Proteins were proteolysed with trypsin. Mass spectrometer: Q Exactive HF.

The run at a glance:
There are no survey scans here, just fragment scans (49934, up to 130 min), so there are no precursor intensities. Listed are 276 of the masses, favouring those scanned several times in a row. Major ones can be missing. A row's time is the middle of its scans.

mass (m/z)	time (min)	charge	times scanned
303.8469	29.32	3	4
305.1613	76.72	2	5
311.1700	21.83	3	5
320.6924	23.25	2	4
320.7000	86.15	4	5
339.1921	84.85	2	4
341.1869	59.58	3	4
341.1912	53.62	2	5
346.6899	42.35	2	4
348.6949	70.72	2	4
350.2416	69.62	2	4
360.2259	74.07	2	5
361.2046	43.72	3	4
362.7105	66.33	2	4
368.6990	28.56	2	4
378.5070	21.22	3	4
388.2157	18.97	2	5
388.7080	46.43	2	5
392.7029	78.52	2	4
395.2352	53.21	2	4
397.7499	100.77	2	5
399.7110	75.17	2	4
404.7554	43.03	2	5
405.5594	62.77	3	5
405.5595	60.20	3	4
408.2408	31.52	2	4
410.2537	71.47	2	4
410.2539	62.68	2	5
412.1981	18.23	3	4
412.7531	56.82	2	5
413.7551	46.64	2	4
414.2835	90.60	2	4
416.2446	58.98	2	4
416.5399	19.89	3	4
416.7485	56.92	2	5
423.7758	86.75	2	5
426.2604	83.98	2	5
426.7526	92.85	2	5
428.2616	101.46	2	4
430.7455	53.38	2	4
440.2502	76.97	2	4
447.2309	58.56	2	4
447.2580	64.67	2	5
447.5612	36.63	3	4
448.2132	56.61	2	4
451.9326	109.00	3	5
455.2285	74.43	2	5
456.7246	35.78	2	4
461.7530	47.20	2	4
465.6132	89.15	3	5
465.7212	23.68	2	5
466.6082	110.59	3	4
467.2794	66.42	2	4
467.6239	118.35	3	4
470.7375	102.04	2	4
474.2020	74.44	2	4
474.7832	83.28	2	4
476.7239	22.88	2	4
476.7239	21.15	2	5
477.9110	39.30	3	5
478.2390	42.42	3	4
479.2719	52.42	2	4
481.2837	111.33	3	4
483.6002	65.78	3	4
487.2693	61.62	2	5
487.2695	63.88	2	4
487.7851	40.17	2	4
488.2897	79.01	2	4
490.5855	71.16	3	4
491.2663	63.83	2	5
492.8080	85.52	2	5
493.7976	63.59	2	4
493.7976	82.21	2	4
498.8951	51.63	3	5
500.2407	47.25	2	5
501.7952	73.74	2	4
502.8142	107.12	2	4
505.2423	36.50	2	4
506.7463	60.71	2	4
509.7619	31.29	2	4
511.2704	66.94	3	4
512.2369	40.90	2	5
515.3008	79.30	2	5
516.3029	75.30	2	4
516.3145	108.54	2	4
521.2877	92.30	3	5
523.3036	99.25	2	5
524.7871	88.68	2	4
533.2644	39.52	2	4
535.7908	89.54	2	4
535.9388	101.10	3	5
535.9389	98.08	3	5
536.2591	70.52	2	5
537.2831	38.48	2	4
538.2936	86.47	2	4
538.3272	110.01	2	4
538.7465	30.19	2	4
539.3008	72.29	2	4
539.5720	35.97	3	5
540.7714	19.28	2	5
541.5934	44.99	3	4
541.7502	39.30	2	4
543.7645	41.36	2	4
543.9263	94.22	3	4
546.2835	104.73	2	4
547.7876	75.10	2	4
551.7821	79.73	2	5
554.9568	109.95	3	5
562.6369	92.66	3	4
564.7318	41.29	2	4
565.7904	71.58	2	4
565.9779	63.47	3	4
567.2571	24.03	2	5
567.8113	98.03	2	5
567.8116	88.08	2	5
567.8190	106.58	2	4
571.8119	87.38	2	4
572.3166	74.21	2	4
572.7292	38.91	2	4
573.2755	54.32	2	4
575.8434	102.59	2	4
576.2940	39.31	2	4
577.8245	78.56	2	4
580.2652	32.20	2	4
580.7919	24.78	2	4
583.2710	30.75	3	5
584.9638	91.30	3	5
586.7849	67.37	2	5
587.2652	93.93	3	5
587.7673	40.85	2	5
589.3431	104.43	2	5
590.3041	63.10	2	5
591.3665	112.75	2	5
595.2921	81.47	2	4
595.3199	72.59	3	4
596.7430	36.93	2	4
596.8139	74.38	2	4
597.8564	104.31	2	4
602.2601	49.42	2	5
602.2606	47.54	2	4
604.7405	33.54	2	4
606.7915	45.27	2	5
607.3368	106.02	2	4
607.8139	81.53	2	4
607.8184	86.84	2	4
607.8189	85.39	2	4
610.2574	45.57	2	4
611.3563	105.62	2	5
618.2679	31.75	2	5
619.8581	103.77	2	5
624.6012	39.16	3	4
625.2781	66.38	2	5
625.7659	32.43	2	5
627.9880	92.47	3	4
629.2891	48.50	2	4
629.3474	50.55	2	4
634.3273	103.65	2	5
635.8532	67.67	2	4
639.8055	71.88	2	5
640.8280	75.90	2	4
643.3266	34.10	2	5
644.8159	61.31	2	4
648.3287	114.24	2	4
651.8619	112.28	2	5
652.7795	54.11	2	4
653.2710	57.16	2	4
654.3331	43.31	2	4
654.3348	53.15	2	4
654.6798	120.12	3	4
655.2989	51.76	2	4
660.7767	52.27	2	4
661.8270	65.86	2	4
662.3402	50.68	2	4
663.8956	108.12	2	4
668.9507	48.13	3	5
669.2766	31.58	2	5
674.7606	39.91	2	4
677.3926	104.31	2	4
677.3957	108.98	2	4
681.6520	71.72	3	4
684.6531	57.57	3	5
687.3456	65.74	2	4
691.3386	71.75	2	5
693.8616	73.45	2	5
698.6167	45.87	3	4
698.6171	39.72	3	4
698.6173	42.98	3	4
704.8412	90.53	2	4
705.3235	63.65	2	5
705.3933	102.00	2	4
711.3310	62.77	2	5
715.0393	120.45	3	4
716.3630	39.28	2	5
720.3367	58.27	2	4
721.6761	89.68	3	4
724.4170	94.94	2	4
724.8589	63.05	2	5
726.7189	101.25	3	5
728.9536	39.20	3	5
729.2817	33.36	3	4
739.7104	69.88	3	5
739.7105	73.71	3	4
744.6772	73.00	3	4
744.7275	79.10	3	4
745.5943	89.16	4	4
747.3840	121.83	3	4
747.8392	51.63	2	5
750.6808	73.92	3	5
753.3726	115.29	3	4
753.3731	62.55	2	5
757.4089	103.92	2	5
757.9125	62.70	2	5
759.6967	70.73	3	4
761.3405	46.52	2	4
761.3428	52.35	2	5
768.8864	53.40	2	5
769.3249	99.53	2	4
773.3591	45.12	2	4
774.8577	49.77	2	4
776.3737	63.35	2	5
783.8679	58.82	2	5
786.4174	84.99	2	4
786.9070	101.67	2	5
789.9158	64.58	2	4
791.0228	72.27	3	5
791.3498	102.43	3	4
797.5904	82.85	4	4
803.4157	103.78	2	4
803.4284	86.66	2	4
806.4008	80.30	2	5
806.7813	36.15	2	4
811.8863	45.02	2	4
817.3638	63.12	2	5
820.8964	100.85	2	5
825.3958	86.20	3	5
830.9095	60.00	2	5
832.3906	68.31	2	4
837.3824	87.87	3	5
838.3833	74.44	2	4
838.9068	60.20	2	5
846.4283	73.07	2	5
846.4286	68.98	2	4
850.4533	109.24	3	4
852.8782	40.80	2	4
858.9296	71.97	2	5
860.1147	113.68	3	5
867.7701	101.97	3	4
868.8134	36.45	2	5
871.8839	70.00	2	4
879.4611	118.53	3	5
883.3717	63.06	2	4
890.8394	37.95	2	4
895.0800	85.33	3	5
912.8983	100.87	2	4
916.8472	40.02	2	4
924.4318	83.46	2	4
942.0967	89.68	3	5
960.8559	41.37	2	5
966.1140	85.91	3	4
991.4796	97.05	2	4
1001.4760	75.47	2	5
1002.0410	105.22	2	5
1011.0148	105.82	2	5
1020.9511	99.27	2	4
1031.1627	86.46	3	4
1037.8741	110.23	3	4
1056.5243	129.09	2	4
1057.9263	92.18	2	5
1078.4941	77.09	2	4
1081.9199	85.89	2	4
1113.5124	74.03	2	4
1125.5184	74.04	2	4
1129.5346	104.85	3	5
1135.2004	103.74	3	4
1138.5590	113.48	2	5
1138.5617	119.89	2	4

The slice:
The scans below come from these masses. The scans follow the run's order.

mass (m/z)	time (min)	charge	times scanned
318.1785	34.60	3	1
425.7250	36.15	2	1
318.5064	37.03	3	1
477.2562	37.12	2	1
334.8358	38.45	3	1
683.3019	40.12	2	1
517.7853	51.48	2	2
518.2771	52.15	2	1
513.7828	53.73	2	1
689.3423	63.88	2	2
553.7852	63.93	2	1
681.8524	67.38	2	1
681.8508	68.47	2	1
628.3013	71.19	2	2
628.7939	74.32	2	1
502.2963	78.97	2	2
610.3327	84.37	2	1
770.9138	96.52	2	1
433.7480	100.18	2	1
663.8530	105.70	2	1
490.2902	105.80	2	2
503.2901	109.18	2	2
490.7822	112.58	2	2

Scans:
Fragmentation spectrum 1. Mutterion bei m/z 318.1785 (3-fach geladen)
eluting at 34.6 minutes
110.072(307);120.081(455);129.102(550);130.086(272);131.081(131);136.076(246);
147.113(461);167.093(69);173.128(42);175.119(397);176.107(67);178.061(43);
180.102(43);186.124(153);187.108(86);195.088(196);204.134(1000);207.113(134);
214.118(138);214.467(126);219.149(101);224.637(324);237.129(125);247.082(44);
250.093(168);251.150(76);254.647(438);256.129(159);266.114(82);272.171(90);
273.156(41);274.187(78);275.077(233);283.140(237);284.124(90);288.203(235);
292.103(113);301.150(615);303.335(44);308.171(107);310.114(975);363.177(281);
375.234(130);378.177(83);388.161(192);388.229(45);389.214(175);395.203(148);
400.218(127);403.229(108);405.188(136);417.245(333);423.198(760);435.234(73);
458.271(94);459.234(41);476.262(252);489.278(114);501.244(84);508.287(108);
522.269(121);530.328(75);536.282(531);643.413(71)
Annotation: 147.11 [y1 +K], 204.13 [y2 +G], 417.25 [y4 +VN], 530.33 [y5 +I], 643.41 [y6 +L], 310.11 [b3 +DGH], 423.20 [b4 +L], 536.28 [b5 +I], 129.10 [y1-H2O], 130.09 [y1-NH3], 186.12 [y2-H2O], 187.11 [y2-NH3], 301.15 [y3-NH3], 400.22 [y4-NH3], 292.10 [b3-H2O], 405.19 [b4-H2O], 395.20 [a4], 508.29 [a5], 167.09 [internal GH-CO], 195.09 [internal GH], 214.12 [internal VN], 251.15 [internal HL], 308.17 [internal GHL], 110.07 [immonium H]
Ranked matches:
* DGHLIVNGK	99%

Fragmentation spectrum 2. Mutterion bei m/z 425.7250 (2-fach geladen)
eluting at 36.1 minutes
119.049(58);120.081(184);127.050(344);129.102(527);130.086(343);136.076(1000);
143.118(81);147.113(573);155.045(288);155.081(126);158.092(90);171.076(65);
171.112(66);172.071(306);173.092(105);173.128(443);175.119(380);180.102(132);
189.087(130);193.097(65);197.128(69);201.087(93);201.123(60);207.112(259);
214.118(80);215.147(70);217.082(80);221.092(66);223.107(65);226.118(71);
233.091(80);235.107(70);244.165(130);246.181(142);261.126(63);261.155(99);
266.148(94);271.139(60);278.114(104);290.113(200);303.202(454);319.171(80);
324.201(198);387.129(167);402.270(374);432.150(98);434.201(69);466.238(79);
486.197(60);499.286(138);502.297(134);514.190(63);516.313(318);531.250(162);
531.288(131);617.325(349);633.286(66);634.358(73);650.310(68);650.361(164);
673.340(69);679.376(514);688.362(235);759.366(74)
Annotation: 147.11 [y1 +K], 246.18 [y2 +V], 303.20 [y3 +G], 402.27 [y4 +V], 516.31 [y5 +N], 679.38 [y6 +Y], 172.07 [b2 +GN], 129.10 [y1-H2O], 130.09 [y1-NH3], 499.29 [y5-NH3], 155.05 [b2-NH3], 432.15 [b4-NH3], 271.14 [internal NVG], 434.20 [internal YNVG], 136.08 [immonium Y]
Ranked matches:
* GNYNVGVK	98%

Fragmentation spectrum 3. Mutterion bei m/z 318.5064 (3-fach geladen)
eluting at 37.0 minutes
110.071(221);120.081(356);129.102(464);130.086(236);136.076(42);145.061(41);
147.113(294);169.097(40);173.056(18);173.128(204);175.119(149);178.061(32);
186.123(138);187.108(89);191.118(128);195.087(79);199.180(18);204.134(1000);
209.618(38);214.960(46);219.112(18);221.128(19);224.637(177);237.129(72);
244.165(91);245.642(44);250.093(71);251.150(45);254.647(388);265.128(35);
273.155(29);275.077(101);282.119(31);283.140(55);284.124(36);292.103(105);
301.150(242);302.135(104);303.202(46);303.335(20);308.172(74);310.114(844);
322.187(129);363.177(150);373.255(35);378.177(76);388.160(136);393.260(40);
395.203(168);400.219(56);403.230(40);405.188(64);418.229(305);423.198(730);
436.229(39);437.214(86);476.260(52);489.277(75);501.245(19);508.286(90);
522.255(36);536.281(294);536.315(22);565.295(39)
Compared with scan 1, this peptide measures about 0.98 Da heavier. The peaks in common include scan 1's b3, b4, b5, y1 and y2. Moved by the same mass: that scan's y4 to 418.23.
Annotation: 147.11 [y1 +K], 204.13 [y2 +G], 418.23 [y4 +VN(deam)], 209.62 [y4 2+], 173.06 [b2 +DG], 310.11 [b3 +H], 423.20 [b4 +L], 536.28 [b5 +I], 129.10 [y1-H2O], 130.09 [y1-NH3], 186.12 [y2-H2O], 187.11 [y2-NH3], 301.15 [y3-H2O], 302.14 [y3-NH3], 400.22 [y4-H2O], 292.10 [b3-H2O], 405.19 [b4-H2O], 145.06 [a2], 282.12 [a3], 395.20 [a4], 508.29 [a5], 195.09 [internal GH], 251.15 [internal HL], 308.17 [internal GHL], 110.07 [immonium H]
Ranked matches:
* DGHLIVN(deam)GK	99%

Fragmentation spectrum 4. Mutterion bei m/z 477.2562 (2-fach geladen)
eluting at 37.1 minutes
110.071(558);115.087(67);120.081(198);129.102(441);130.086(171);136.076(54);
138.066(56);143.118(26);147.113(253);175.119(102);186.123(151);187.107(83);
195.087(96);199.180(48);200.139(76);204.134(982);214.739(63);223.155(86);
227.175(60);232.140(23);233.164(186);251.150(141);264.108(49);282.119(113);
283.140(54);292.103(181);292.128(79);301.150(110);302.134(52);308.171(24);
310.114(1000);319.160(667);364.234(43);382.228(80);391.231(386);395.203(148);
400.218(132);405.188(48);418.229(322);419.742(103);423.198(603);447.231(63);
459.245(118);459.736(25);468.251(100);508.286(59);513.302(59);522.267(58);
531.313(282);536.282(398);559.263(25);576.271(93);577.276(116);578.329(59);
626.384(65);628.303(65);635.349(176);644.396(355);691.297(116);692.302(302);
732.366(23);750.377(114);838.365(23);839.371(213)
The same neutral mass as scan 3, in a different charge state and at about the same time. Shared peaks include scan 3's b3, b4, b5, y1, y2 and y4.
Annotation: 147.11 [y1 +K], 204.13 [y2 +G], 319.16 [y3 +N(deam)], 418.23 [y4 +V], 531.31 [y5 +I], 644.40 [y6 +L], 391.23 [y7 2+ +H], 419.74 [y8 2+ +G], 310.11 [b3 +DGH], 423.20 [b4 +L], 536.28 [b5 +I], 635.35 [b6 +V], 750.38 [b7 +N(deam)], 129.10 [y1-H2O], 130.09 [y1-NH3], 186.12 [y2-H2O], 187.11 [y2-NH3], 301.15 [y3-H2O], 302.13 [y3-NH3], 400.22 [y4-H2O], 292.10 [b3-H2O], 405.19 [b4-H2O], 732.37 [b7-H2O], 282.12 [a3], 395.20 [a4], 508.29 [a5], 468.25 [parent-H2O 2+], 195.09 [internal GH], 199.18 [internal LI-CO], 223.16 [internal HL-CO], 227.18 [internal LI], 251.15 [internal HL], 308.17 [internal GHL], 364.23 [internal HLI], 110.07 [immonium H]
Ranked matches:
* DGHLIVN(deam)GK	99%

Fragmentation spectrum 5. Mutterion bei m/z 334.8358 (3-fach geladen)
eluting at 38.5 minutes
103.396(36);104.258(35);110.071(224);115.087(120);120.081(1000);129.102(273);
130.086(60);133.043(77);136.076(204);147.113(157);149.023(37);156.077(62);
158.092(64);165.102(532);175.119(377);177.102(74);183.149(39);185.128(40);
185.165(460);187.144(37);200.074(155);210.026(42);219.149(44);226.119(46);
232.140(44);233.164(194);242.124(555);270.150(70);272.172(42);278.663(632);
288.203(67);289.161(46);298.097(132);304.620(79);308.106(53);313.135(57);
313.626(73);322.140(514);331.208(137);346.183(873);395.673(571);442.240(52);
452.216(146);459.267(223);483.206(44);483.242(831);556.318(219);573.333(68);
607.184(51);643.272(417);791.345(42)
Annotation: 175.12 [y1 +R], 232.14 [y2 +G], 289.16 [y3 +G], 346.18 [y4 +G], 483.24 [y5 +H], 242.12 [y5 2+], 643.27 [y6 +C(cam)], 322.14 [y6 2+], 395.67 [y7 2+ +F], 452.22 [y8 2+ +L], 158.09 [y1-NH3], 313.63 [y6-NH3 2+], 185.17 [a2], 298.10 [internal C(cam)H], 308.11 [internal FC(cam)], 110.07 [immonium H], 120.08 [immonium F], 133.04 [immonium C(cam)]
Ranked matches:
* VLFC(cam)HGGGR	99%

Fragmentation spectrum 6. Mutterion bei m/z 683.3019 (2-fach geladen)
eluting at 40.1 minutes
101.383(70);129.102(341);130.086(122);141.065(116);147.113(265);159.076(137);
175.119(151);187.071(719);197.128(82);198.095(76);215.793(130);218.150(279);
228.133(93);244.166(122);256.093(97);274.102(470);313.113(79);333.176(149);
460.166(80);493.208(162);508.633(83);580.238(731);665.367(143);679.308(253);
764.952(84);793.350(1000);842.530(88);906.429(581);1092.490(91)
Annotation: 147.11 [y1 +K], 218.15 [y2 +A], 333.18 [y3 +D], 493.21 [y4 +C(cam)], 580.24 [y5 +S], 679.31 [y6 +V], 793.35 [y7 +N], 906.43 [y8 +I], 1092.49 [y10 +GE], 187.07 [b2 +AD], 274.10 [b3 +S], 460.17 [b5 +GE], 129.10 [y1-H2O], 130.09 [y1-NH3], 256.09 [b3-H2O], 313.11 [b4-H2O], 159.08 [a2], 228.13 [internal IN]
Ranked matches:
* ADSGEINVSC(cam)DAK	99%

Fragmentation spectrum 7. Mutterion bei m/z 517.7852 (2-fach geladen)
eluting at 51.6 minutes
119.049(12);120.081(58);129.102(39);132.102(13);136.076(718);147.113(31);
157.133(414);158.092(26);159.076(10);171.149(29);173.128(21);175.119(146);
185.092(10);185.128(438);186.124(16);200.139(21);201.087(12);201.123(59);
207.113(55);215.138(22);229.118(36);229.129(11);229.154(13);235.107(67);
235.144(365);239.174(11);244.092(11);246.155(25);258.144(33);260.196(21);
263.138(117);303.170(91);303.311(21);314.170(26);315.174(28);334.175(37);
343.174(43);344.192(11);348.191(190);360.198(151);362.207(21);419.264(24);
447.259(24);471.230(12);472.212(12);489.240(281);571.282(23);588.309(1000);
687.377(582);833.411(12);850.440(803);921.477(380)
Annotation: 175.12 [y1 +R], 246.16 [y2 +A], 360.20 [y3 +N], 489.24 [y4 +E], 588.31 [y5 +V], 687.38 [y6 +V], 344.19 [y6 2+], 850.44 [y7 +Y], 921.48 [y8 +A], 185.13 [b2 +IA], 348.19 [b3 +Y], 447.26 [b4 +V], 158.09 [y1-NH3], 229.13 [y2-NH3], 343.17 [y3-NH3], 471.23 [y4-H2O], 472.21 [y4-NH3], 571.28 [y5-NH3], 833.41 [y7-NH3], 157.13 [a2], 419.26 [a4], 201.12 [internal VE-CO], 207.11 [internal AY-CO], 229.12 [internal VE], 235.11 [internal AY], 235.14 [internal YV-CO], 244.09 [internal EN], 263.14 [internal YV], 334.18 [internal AYV], 362.21 [internal YVV], 136.08 [immonium Y]
Ranked matches:
* IAYVVENAR	99%

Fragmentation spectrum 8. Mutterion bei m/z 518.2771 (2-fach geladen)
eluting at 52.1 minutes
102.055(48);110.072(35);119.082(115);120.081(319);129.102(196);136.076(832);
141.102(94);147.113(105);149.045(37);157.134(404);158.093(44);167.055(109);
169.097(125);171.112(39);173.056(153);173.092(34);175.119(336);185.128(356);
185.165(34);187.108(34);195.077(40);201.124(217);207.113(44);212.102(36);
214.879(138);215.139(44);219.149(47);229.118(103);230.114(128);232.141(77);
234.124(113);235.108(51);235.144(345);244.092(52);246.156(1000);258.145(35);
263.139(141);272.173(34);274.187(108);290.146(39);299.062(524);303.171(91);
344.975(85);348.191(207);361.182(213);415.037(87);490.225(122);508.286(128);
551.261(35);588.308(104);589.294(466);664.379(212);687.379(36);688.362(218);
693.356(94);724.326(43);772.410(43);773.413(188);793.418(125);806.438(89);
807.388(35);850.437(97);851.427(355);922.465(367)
Relative to scan 7, this peptide measures about 0.98 Da heavier. The peaks in common include that scan's b2, b3, y1 and y2. Shifted by that mass: scan 7's y3 to 361.18, y4 to 490.23, y5 to 589.29, y6 to 688.36, y7 to 851.43.
Annotation: 175.12 [y1 +R], 246.16 [y2 +A], 361.18 [y3 +N(deam)], 490.23 [y4 +E], 589.29 [y5 +V], 688.36 [y6 +V], 851.43 [y7 +Y], 922.47 [y8 +A], 185.13 [b2 +IA], 348.19 [b3 +Y], 158.09 [y1-NH3], 157.13 [a2], 201.12 [internal VE-CO], 207.11 [internal AY-CO], 229.12 [internal VE], 235.11 [internal AY], 235.14 [internal YV-CO], 263.14 [internal YV], 102.06 [immonium E], 136.08 [immonium Y]
Ranked matches:
* IAYVVEN(deam)AR	99%

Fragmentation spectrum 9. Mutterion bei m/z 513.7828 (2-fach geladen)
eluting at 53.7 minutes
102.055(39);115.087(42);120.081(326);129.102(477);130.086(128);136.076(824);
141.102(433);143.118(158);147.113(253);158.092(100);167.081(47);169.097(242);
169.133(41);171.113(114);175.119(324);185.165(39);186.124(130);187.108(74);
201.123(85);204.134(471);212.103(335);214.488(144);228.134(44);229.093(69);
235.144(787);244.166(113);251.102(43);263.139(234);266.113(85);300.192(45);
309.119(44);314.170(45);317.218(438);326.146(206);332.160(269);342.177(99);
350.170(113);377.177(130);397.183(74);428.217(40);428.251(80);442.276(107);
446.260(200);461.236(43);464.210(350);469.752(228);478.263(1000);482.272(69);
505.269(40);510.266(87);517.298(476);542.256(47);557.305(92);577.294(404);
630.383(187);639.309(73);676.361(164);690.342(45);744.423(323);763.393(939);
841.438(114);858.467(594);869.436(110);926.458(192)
Annotation: 147.11 [y1 +K], 204.13 [y2 +G], 317.22 [y3 +L], 446.26 [y4 +E], 517.30 [y5 +A], 630.38 [y6 +L], 744.42 [y7 +N], 858.47 [y8 +N], 478.26 [y9 2+ +P], 169.10 [b2 +AP], 397.18 [b4 +NN], 510.27 [b5 +L], 129.10 [y1-H2O], 130.09 [y1-NH3], 186.12 [y2-H2O], 187.11 [y2-NH3], 300.19 [y3-NH3], 428.25 [y4-H2O], 841.44 [y8-NH3], 469.75 [y9-NH3 2+], 266.11 [b3-NH3], 141.10 [a2], 482.27 [a5], 505.27 [parent-NH3 2+], 143.12 [internal LG-CO], 171.11 [internal LG], 212.10 [internal PN], 228.13 [internal NL], 229.09 [internal NN], 314.17 [internal LAE], 326.15 [internal PNN], 342.18 [internal NNL], 428.22 [internal NLAE], 639.31 [internal PNNLAE], 102.06 [immonium E]
Ranked matches:
* APNNLAELGK	99%

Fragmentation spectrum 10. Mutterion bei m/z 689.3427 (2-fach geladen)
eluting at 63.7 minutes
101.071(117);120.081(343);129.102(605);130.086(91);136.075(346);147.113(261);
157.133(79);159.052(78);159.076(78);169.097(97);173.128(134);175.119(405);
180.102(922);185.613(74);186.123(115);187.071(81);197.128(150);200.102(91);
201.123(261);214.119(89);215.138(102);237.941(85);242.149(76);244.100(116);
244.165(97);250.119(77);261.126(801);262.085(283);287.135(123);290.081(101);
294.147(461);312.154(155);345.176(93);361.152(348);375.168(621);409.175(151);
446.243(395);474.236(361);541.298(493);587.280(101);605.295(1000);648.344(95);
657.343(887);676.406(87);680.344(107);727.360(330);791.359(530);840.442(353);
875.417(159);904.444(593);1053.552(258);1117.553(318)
Annotation: 147.11 [y1 +K], 294.15 [y2 +M(ox)], 409.18 [y3 +D], 605.30 [y5 +PV], 791.36 [y7 +GE], 904.44 [y8 +L], 1117.55 [y10 +NV], 261.13 [b2 +IM(ox)], 375.17 [b3 +N], 474.24 [b4 +V], 129.10 [y1-H2O], 130.09 [y1-NH3], 345.18 [y3-CH4SO], 541.30 [y5-CH4SO], 587.28 [y5-H2O], 727.36 [y7-CH4SO], 840.44 [y8-CH4SO], 1053.55 [y10-CH4SO], 197.13 [b2-CH4SO], 446.24 [a4], 657.34 [parent-CH4SO 2+], 312.15 [internal PVD], 361.15 [internal M(ox)NV]
Ranked matches:
* IM(ox)NVLGEPVDM(ox)K	99%

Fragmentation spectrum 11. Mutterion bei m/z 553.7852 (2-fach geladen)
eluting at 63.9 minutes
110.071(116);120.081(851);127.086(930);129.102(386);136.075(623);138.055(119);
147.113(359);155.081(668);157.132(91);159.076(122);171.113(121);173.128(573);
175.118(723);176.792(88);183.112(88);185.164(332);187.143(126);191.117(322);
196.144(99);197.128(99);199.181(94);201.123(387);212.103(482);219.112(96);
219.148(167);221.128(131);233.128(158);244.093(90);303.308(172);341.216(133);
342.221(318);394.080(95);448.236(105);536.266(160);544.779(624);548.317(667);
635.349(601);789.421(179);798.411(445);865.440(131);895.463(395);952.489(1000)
Annotation: 175.12 [y1 +R], 548.32 [y4 +PLY], 635.35 [y5 +S], 798.41 [y6 +Y], 895.46 [y7 +P], 448.24 [y7 2+], 952.49 [y8 +G], 155.08 [b2 +GP], 212.10 [b3 +G], 127.09 [a2], 544.78 [parent-H2O 2+], 136.08 [immonium Y]
Ranked matches:
* GPGPYSPLYR	99%

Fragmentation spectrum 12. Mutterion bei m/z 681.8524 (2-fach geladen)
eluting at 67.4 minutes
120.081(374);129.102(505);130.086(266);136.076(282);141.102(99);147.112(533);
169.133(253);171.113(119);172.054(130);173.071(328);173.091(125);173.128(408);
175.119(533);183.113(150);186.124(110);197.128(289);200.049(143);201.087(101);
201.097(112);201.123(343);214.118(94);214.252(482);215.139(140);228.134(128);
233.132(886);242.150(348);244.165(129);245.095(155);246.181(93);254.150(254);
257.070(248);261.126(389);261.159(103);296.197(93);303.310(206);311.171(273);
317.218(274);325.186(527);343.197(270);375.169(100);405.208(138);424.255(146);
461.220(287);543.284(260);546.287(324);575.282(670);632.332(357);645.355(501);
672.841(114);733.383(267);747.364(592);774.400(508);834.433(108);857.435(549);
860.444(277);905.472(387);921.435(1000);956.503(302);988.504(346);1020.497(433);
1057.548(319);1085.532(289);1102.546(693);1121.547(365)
Annotation: 147.11 [y1 +K], 246.18 [y2 +V], 317.22 [y3 +A], 546.29 [y5 +ND], 645.36 [y6 +V], 774.40 [y7 +E], 921.44 [y8 +M(ox)], 461.22 [y8 2+], 1020.50 [y9 +V], 1121.55 [y10 +T], 242.15 [b3 +AGL], 343.20 [b4 +T], 129.10 [y1-H2O], 130.09 [y1-NH3], 857.44 [y8-CH4SO], 956.50 [y9-CH4SO], 1057.55 [y10-CH4SO], 325.19 [b4-H2O], 424.26 [b5-H2O], 672.84 [parent-H2O 2+]
Ranked matches:
* AGLTVM(ox)EVNDAVK	99%
Probably co-isolated: M(ox)LNQLDNLTER, charge 2, m/z 681.84; its peaks: 175.12 [y1], 261.13 [b2], 375.17 [b3], 405.21 [y3], 632.33 [y5], 747.36 [y6], 860.44 [y7], 988.50 [y8], 1102.55 [y9]

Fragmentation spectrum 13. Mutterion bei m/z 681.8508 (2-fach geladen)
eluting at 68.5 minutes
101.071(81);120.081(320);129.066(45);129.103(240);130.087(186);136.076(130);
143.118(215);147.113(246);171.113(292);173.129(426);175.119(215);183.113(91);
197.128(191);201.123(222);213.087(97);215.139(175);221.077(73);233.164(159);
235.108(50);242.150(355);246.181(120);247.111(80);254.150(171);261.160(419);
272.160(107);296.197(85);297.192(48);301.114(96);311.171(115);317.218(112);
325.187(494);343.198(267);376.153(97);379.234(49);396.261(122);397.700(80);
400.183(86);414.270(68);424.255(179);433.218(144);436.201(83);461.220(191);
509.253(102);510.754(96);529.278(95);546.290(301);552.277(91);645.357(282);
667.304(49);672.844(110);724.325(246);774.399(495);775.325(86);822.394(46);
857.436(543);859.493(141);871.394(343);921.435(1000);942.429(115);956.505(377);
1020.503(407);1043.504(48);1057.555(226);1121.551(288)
The same precursor as scan 12. The peaks in common include scan 12's y3, y5, y6, y7, y8, y8 2+, y9 and y10.
Annotation: 147.11 [y1 +K], 246.18 [y2 +V], 317.22 [y3 +A], 546.29 [y5 +ND], 645.36 [y6 +V], 774.40 [y7 +E], 921.44 [y8 +M(ox)], 461.22 [y8 2+], 1020.50 [y9 +V], 510.75 [y9 2+], 1121.55 [y10 +T], 129.07 [b2 +AG], 242.15 [b3 +L], 343.20 [b4 +T], 129.10 [y1-H2O], 130.09 [y1-NH3], 857.44 [y8-CH4SO], 956.51 [y9-CH4SO], 1057.56 [y10-CH4SO], 552.28 [y10-H2O 2+], 325.19 [b4-H2O], 424.26 [b5-H2O], 101.07 [a2], 672.84 [parent-H2O 2+], 143.12 [internal GL-CO], 171.11 [internal GL], 173.13 [internal TV-CO], 183.11 [internal TV-H2O], 197.13 [internal LT-H2O], 201.12 [internal TV], 215.14 [internal LT], 247.11 [internal VM(ox)], 254.15 [internal GLT-H2O], 272.16 [internal GLT], 301.11 [internal NDA], 376.15 [internal VM(ox)E], 400.18 [internal VNDA]
Ranked matches:
* AGLTVM(ox)EVNDAVK	99%

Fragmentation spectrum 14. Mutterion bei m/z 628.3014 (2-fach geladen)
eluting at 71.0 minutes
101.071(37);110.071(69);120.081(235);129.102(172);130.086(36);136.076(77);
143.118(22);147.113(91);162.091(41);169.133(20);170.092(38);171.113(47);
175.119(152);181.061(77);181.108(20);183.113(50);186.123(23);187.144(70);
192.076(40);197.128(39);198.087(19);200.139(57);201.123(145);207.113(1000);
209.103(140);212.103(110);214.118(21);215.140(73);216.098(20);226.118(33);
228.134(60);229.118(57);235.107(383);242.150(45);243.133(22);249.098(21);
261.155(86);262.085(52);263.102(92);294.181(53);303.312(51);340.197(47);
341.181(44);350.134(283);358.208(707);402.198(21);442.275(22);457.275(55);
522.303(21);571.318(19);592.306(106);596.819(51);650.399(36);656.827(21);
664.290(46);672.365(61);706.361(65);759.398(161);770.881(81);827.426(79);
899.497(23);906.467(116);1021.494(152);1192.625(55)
Annotation: 147.11 [y1 +K], 261.16 [y2 +N], 358.21 [y3 +P], 457.28 [y4 +V], 571.32 [y5 +N], 672.37 [y6 +T], 759.40 [y7 +S], 906.47 [y8 +F], 1021.49 [y9 +D], 235.11 [b2 +SF], 350.13 [b3 +D], 129.10 [y1-H2O], 130.09 [y1-NH3], 340.20 [y3-H2O], 341.18 [y3-NH3], 207.11 [a2], 169.13 [internal VP-CO], 186.12 [internal NV-CO], 197.13 [internal VP], 198.09 [internal TN-H2O], 212.10 [internal PN], 214.12 [internal NV], 216.10 [internal TN], 263.10 [internal FD], 402.20 [internal STNV], 120.08 [immonium F]
Ranked matches:
* SFDFSTNVPNK	99%

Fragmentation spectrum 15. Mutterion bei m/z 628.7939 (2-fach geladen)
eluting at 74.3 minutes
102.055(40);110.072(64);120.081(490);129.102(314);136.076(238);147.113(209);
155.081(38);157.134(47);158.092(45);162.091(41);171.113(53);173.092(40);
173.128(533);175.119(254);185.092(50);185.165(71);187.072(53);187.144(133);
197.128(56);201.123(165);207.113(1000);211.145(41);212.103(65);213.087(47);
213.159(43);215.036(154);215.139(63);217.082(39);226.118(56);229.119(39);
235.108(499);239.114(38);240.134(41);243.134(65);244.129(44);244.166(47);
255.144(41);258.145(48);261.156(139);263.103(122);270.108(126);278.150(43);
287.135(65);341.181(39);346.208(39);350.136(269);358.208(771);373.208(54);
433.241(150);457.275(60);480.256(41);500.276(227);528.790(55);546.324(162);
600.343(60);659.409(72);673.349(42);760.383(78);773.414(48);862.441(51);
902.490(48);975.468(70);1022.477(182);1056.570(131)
Relative to scan 14, the neutral mass is about 0.99 Da heavier. Shared peaks include scan 14's b2, b3, y1, y2, y3 and y4. Moved by the same mass: that scan's y6 to 673.35, y7 to 760.38, y9 to 1022.48.
Annotation: 147.11 [y1 +K], 261.16 [y2 +N], 358.21 [y3 +P], 457.28 [y4 +V], 673.35 [y6 +TN(deam)], 760.38 [y7 +S], 1022.48 [y9 +DF], 235.11 [b2 +SF], 350.14 [b3 +D], 129.10 [y1-H2O], 244.13 [y2-NH3], 341.18 [y3-NH3], 207.11 [a2], 197.13 [internal VP], 212.10 [internal PN], 217.08 [internal TN(deam)], 263.10 [internal FD], 120.08 [immonium F]
Ranked matches:
* SFDFSTN(deam)VPNK	98%

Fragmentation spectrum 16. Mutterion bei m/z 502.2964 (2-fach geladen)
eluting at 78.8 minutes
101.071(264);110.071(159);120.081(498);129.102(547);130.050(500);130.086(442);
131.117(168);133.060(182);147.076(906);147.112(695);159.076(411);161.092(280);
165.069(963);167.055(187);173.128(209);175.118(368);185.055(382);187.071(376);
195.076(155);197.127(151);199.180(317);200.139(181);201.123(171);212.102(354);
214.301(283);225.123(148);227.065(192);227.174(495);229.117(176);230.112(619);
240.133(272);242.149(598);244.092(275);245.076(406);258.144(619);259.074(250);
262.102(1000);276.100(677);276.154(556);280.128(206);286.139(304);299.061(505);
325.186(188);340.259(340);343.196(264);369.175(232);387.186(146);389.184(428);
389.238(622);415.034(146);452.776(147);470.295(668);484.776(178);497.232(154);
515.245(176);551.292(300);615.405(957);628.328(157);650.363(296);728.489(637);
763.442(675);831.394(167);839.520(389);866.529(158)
Annotation: 147.11 [y1 +K], 276.15 [y2 +E], 389.24 [y3 +L], 615.41 [y5 +IL], 728.49 [y6 +L], 276.10 [b2 +M(ox)Q], 389.18 [b3 +L], 129.10 [y1-H2O], 130.09 [y1-NH3], 258.14 [y2-H2O], 839.52 [y7-NH3], 212.10 [b2-CH4SO], 259.07 [b2-NH3], 325.19 [b3-CH4SO], 470.30 [parent-CH4SO 2+], 340.26 [internal LIL], 101.07 [immonium Q]
Ranked matches:
* M(ox)QLILLEK	50%
* M(ox)QIILLEK	50%

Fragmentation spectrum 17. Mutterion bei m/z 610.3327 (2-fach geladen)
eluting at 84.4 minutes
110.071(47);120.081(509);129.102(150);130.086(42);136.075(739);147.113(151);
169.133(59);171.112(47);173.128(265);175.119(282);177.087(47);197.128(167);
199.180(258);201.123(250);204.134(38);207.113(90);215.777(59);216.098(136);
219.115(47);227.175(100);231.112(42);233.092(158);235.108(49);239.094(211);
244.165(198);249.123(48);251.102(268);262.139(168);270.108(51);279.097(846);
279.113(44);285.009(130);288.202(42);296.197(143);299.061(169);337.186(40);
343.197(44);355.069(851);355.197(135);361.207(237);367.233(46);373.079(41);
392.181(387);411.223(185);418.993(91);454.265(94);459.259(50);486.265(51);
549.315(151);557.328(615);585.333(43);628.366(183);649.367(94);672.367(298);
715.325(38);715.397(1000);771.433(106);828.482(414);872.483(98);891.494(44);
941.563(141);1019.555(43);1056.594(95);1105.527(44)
Annotation: 147.11 [y1 +K], 262.14 [y2 +D], 361.21 [y3 +V], 557.33 [y5 +PV], 628.37 [y6 +A], 715.40 [y7 +S], 828.48 [y8 +I], 941.56 [y9 +L], 1056.59 [y10 +D], 279.10 [b2 +YD], 392.18 [b3 +L], 129.10 [y1-H2O], 130.09 [y1-NH3], 343.20 [y3-H2O], 251.10 [a2], 169.13 [internal PV-CO], 197.13 [internal PV], 199.18 [internal LI-CO], 227.18 [internal LI], 296.20 [internal PVV], 355.20 [internal SAPV], 367.23 [internal APVV], 411.22 [internal PVVD], 136.08 [immonium Y]
Ranked matches:
* YDLISAPVVDK	99%
Probably co-isolated: SLFTVSVGGQPK, charge 2, m/z 610.34; its peaks: 201.12 [b2], 244.17 [y2], 486.27 [y5], 585.33 [y6], 672.37 [y7], 771.43 [y8], 872.48 [y9], 1019.56 [y10]

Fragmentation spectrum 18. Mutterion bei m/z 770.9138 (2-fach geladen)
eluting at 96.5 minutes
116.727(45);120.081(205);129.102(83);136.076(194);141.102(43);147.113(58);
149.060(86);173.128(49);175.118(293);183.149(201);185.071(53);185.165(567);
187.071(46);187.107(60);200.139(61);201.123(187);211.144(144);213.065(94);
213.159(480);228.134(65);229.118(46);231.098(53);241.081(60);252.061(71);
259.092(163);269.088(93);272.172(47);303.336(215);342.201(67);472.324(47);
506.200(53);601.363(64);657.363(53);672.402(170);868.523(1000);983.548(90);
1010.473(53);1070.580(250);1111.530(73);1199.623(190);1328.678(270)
Annotation: 175.12 [y1 +R], 472.32 [y4 +LAL], 601.36 [y5 +E], 672.40 [y6 +A], 868.52 [y8 +PV], 983.55 [y9 +D], 1070.58 [y10 +S], 1199.62 [y11 +E], 213.16 [b2 +LV], 342.20 [b3 +E], 185.17 [a2], 201.12 [internal VE-CO], 229.12 [internal VE], 231.10 [internal EE-CO], 241.08 [internal EE-H2O], 259.09 [internal EE]
Ranked matches:
* LVEESDPVAELALR	99%

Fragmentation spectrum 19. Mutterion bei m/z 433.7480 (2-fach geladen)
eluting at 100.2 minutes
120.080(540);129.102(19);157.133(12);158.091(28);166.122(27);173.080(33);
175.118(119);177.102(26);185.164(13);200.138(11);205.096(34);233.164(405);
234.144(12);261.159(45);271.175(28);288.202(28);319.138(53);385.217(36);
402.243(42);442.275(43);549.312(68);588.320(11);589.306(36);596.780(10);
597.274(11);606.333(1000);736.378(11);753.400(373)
Annotation: 175.12 [y1 +R], 288.20 [y2 +I], 402.24 [y3 +N], 549.31 [y4 +F], 606.33 [y5 +G], 753.40 [y6 +F], 261.16 [b2 +LF], 158.09 [y1-NH3], 271.18 [y2-NH3], 385.22 [y3-NH3], 589.31 [y5-NH3], 736.38 [y6-NH3], 233.16 [a2], 177.10 [internal FG-CO], 205.10 [internal FG], 319.14 [internal GFN], 120.08 [immonium F]
Ranked matches:
* LFGFNIR	99%

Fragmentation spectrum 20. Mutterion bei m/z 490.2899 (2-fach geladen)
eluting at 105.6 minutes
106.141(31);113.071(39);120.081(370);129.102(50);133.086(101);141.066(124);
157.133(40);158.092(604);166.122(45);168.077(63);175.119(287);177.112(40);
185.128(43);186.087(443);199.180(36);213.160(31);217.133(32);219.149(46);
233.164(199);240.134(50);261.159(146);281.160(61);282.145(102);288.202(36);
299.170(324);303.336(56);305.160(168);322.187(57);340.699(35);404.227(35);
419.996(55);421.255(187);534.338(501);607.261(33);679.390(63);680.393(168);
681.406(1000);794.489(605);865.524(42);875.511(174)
Annotation: 175.12 [y1 +R], 322.19 [y2 +F], 421.26 [y3 +V], 534.34 [y4 +I], 681.41 [y5 +F], 794.49 [y6 +L], 865.52 [y7 +A], 186.09 [b2 +NA], 299.17 [b3 +L], 305.16 [y2-NH3], 404.23 [y3-NH3], 168.08 [b2-H2O], 281.16 [b3-H2O], 282.15 [b3-NH3], 158.09 [a2], 157.13 [internal AL-CO], 185.13 [internal AL], 213.16 [internal IV], 233.16 [internal LF-CO], 261.16 [internal LF], 120.08 [immonium F]
Ranked matches:
* NALFIVFR	99%

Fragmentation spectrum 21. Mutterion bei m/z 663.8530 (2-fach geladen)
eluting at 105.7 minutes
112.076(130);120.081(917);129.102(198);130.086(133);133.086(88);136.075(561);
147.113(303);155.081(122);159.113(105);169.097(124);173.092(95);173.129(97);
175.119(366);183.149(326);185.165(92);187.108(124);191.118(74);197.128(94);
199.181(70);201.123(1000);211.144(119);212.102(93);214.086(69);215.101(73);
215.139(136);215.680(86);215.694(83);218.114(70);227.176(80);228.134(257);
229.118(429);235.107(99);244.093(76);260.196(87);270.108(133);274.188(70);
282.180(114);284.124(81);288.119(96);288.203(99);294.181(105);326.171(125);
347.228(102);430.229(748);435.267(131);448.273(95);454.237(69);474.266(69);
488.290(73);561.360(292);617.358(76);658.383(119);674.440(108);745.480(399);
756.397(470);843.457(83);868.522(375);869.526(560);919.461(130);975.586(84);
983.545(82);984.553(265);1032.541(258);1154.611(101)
Annotation: 147.11 [y1 +K], 260.20 [y2 +I], 347.23 [y3 +S], 448.27 [y4 +T], 561.36 [y5 +L], 674.44 [y6 +I], 745.48 [y7 +A], 1154.61 [y10 +DFM(ox)], 173.09 [b2 +AT], 288.12 [b3 +D], 129.10 [y1-H2O], 130.09 [y1-NH3], 975.59 [y9-CH4SO], 155.08 [b2-H2O], 270.11 [b3-H2O], 120.08 [immonium F]
Ranked matches:
* ATDFM(ox)AILTSIK	99%

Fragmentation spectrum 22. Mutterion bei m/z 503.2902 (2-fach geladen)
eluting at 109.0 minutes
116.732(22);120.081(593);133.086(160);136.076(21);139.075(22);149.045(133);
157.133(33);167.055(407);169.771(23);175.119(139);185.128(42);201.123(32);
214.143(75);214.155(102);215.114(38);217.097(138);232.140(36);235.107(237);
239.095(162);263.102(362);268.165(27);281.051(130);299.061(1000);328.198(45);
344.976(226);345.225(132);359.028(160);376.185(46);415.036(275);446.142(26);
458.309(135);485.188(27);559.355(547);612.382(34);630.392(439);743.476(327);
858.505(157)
Annotation: 175.12 [y1 +R], 232.14 [y2 +G], 345.23 [y3 +L], 458.31 [y4 +I], 559.36 [y5 +T], 630.39 [y6 +A], 743.48 [y7 +L], 858.51 [y8 +D], 263.10 [b2 +FD], 376.19 [b3 +L], 215.11 [y2-NH3], 328.20 [y3-NH3], 612.38 [y6-H2O], 235.11 [a2], 157.13 [internal LA-CO], 185.13 [internal LA], 120.08 [immonium F]
Ranked matches:
* FDLATILGR	99%

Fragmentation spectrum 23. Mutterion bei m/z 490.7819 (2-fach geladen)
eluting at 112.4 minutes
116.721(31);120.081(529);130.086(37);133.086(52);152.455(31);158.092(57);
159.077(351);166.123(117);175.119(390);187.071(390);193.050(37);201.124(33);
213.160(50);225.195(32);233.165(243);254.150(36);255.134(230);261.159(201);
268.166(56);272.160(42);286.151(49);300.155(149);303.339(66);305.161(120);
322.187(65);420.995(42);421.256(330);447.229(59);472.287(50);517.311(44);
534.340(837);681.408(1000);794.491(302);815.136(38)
Relative to scan 20, this peptide measures about 0.98 Da heavier. The peaks in common include scan 20's y1, y2, y3, y4, y5 and y6. Shifted by that mass: scan 20's b2 to 187.07, b3 to 300.16.
Annotation: 175.12 [y1 +R], 322.19 [y2 +F], 421.26 [y3 +V], 534.34 [y4 +I], 681.41 [y5 +F], 794.49 [y6 +L], 187.07 [b2 +N(deam)A], 300.16 [b3 +L], 158.09 [y1-NH3], 305.16 [y2-NH3], 517.31 [y4-NH3], 159.08 [a2], 272.16 [a3], 213.16 [internal IV], 233.17 [internal LF-CO], 261.16 [internal LF], 120.08 [immonium F]
Ranked matches:
* N(deam)ALFIVFR	98%

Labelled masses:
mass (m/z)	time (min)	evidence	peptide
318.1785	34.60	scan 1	DGHLIVNGK
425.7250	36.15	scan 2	GNYNVGVK
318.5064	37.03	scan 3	DGHLIVN(deam)GK
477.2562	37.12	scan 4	DGHLIVN(deam)GK
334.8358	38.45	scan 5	VLFC(cam)HGGGR
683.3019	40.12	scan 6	ADSGEINVSC(cam)DAK
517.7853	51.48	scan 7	IAYVVENAR
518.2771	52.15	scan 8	IAYVVEN(deam)AR
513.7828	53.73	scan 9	APNNLAELGK
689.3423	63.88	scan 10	IM(ox)NVLGEPVDM(ox)K
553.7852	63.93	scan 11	GPGPYSPLYR
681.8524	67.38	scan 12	AGLTVM(ox)EVNDAVK
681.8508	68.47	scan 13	AGLTVM(ox)EVNDAVK
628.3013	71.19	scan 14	SFDFSTNVPNK
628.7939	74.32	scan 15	SFDFSTN(deam)VPNK
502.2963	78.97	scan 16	M(ox)QLILLEK (I or L uncertain)
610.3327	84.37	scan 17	YDLISAPVVDK
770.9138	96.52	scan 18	LVEESDPVAELALR
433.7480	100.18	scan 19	LFGFNIR
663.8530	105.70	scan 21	ATDFM(ox)AILTSIK
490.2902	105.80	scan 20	NALFIVFR
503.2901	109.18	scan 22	FDLATILGR
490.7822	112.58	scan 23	N(deam)ALFIVFR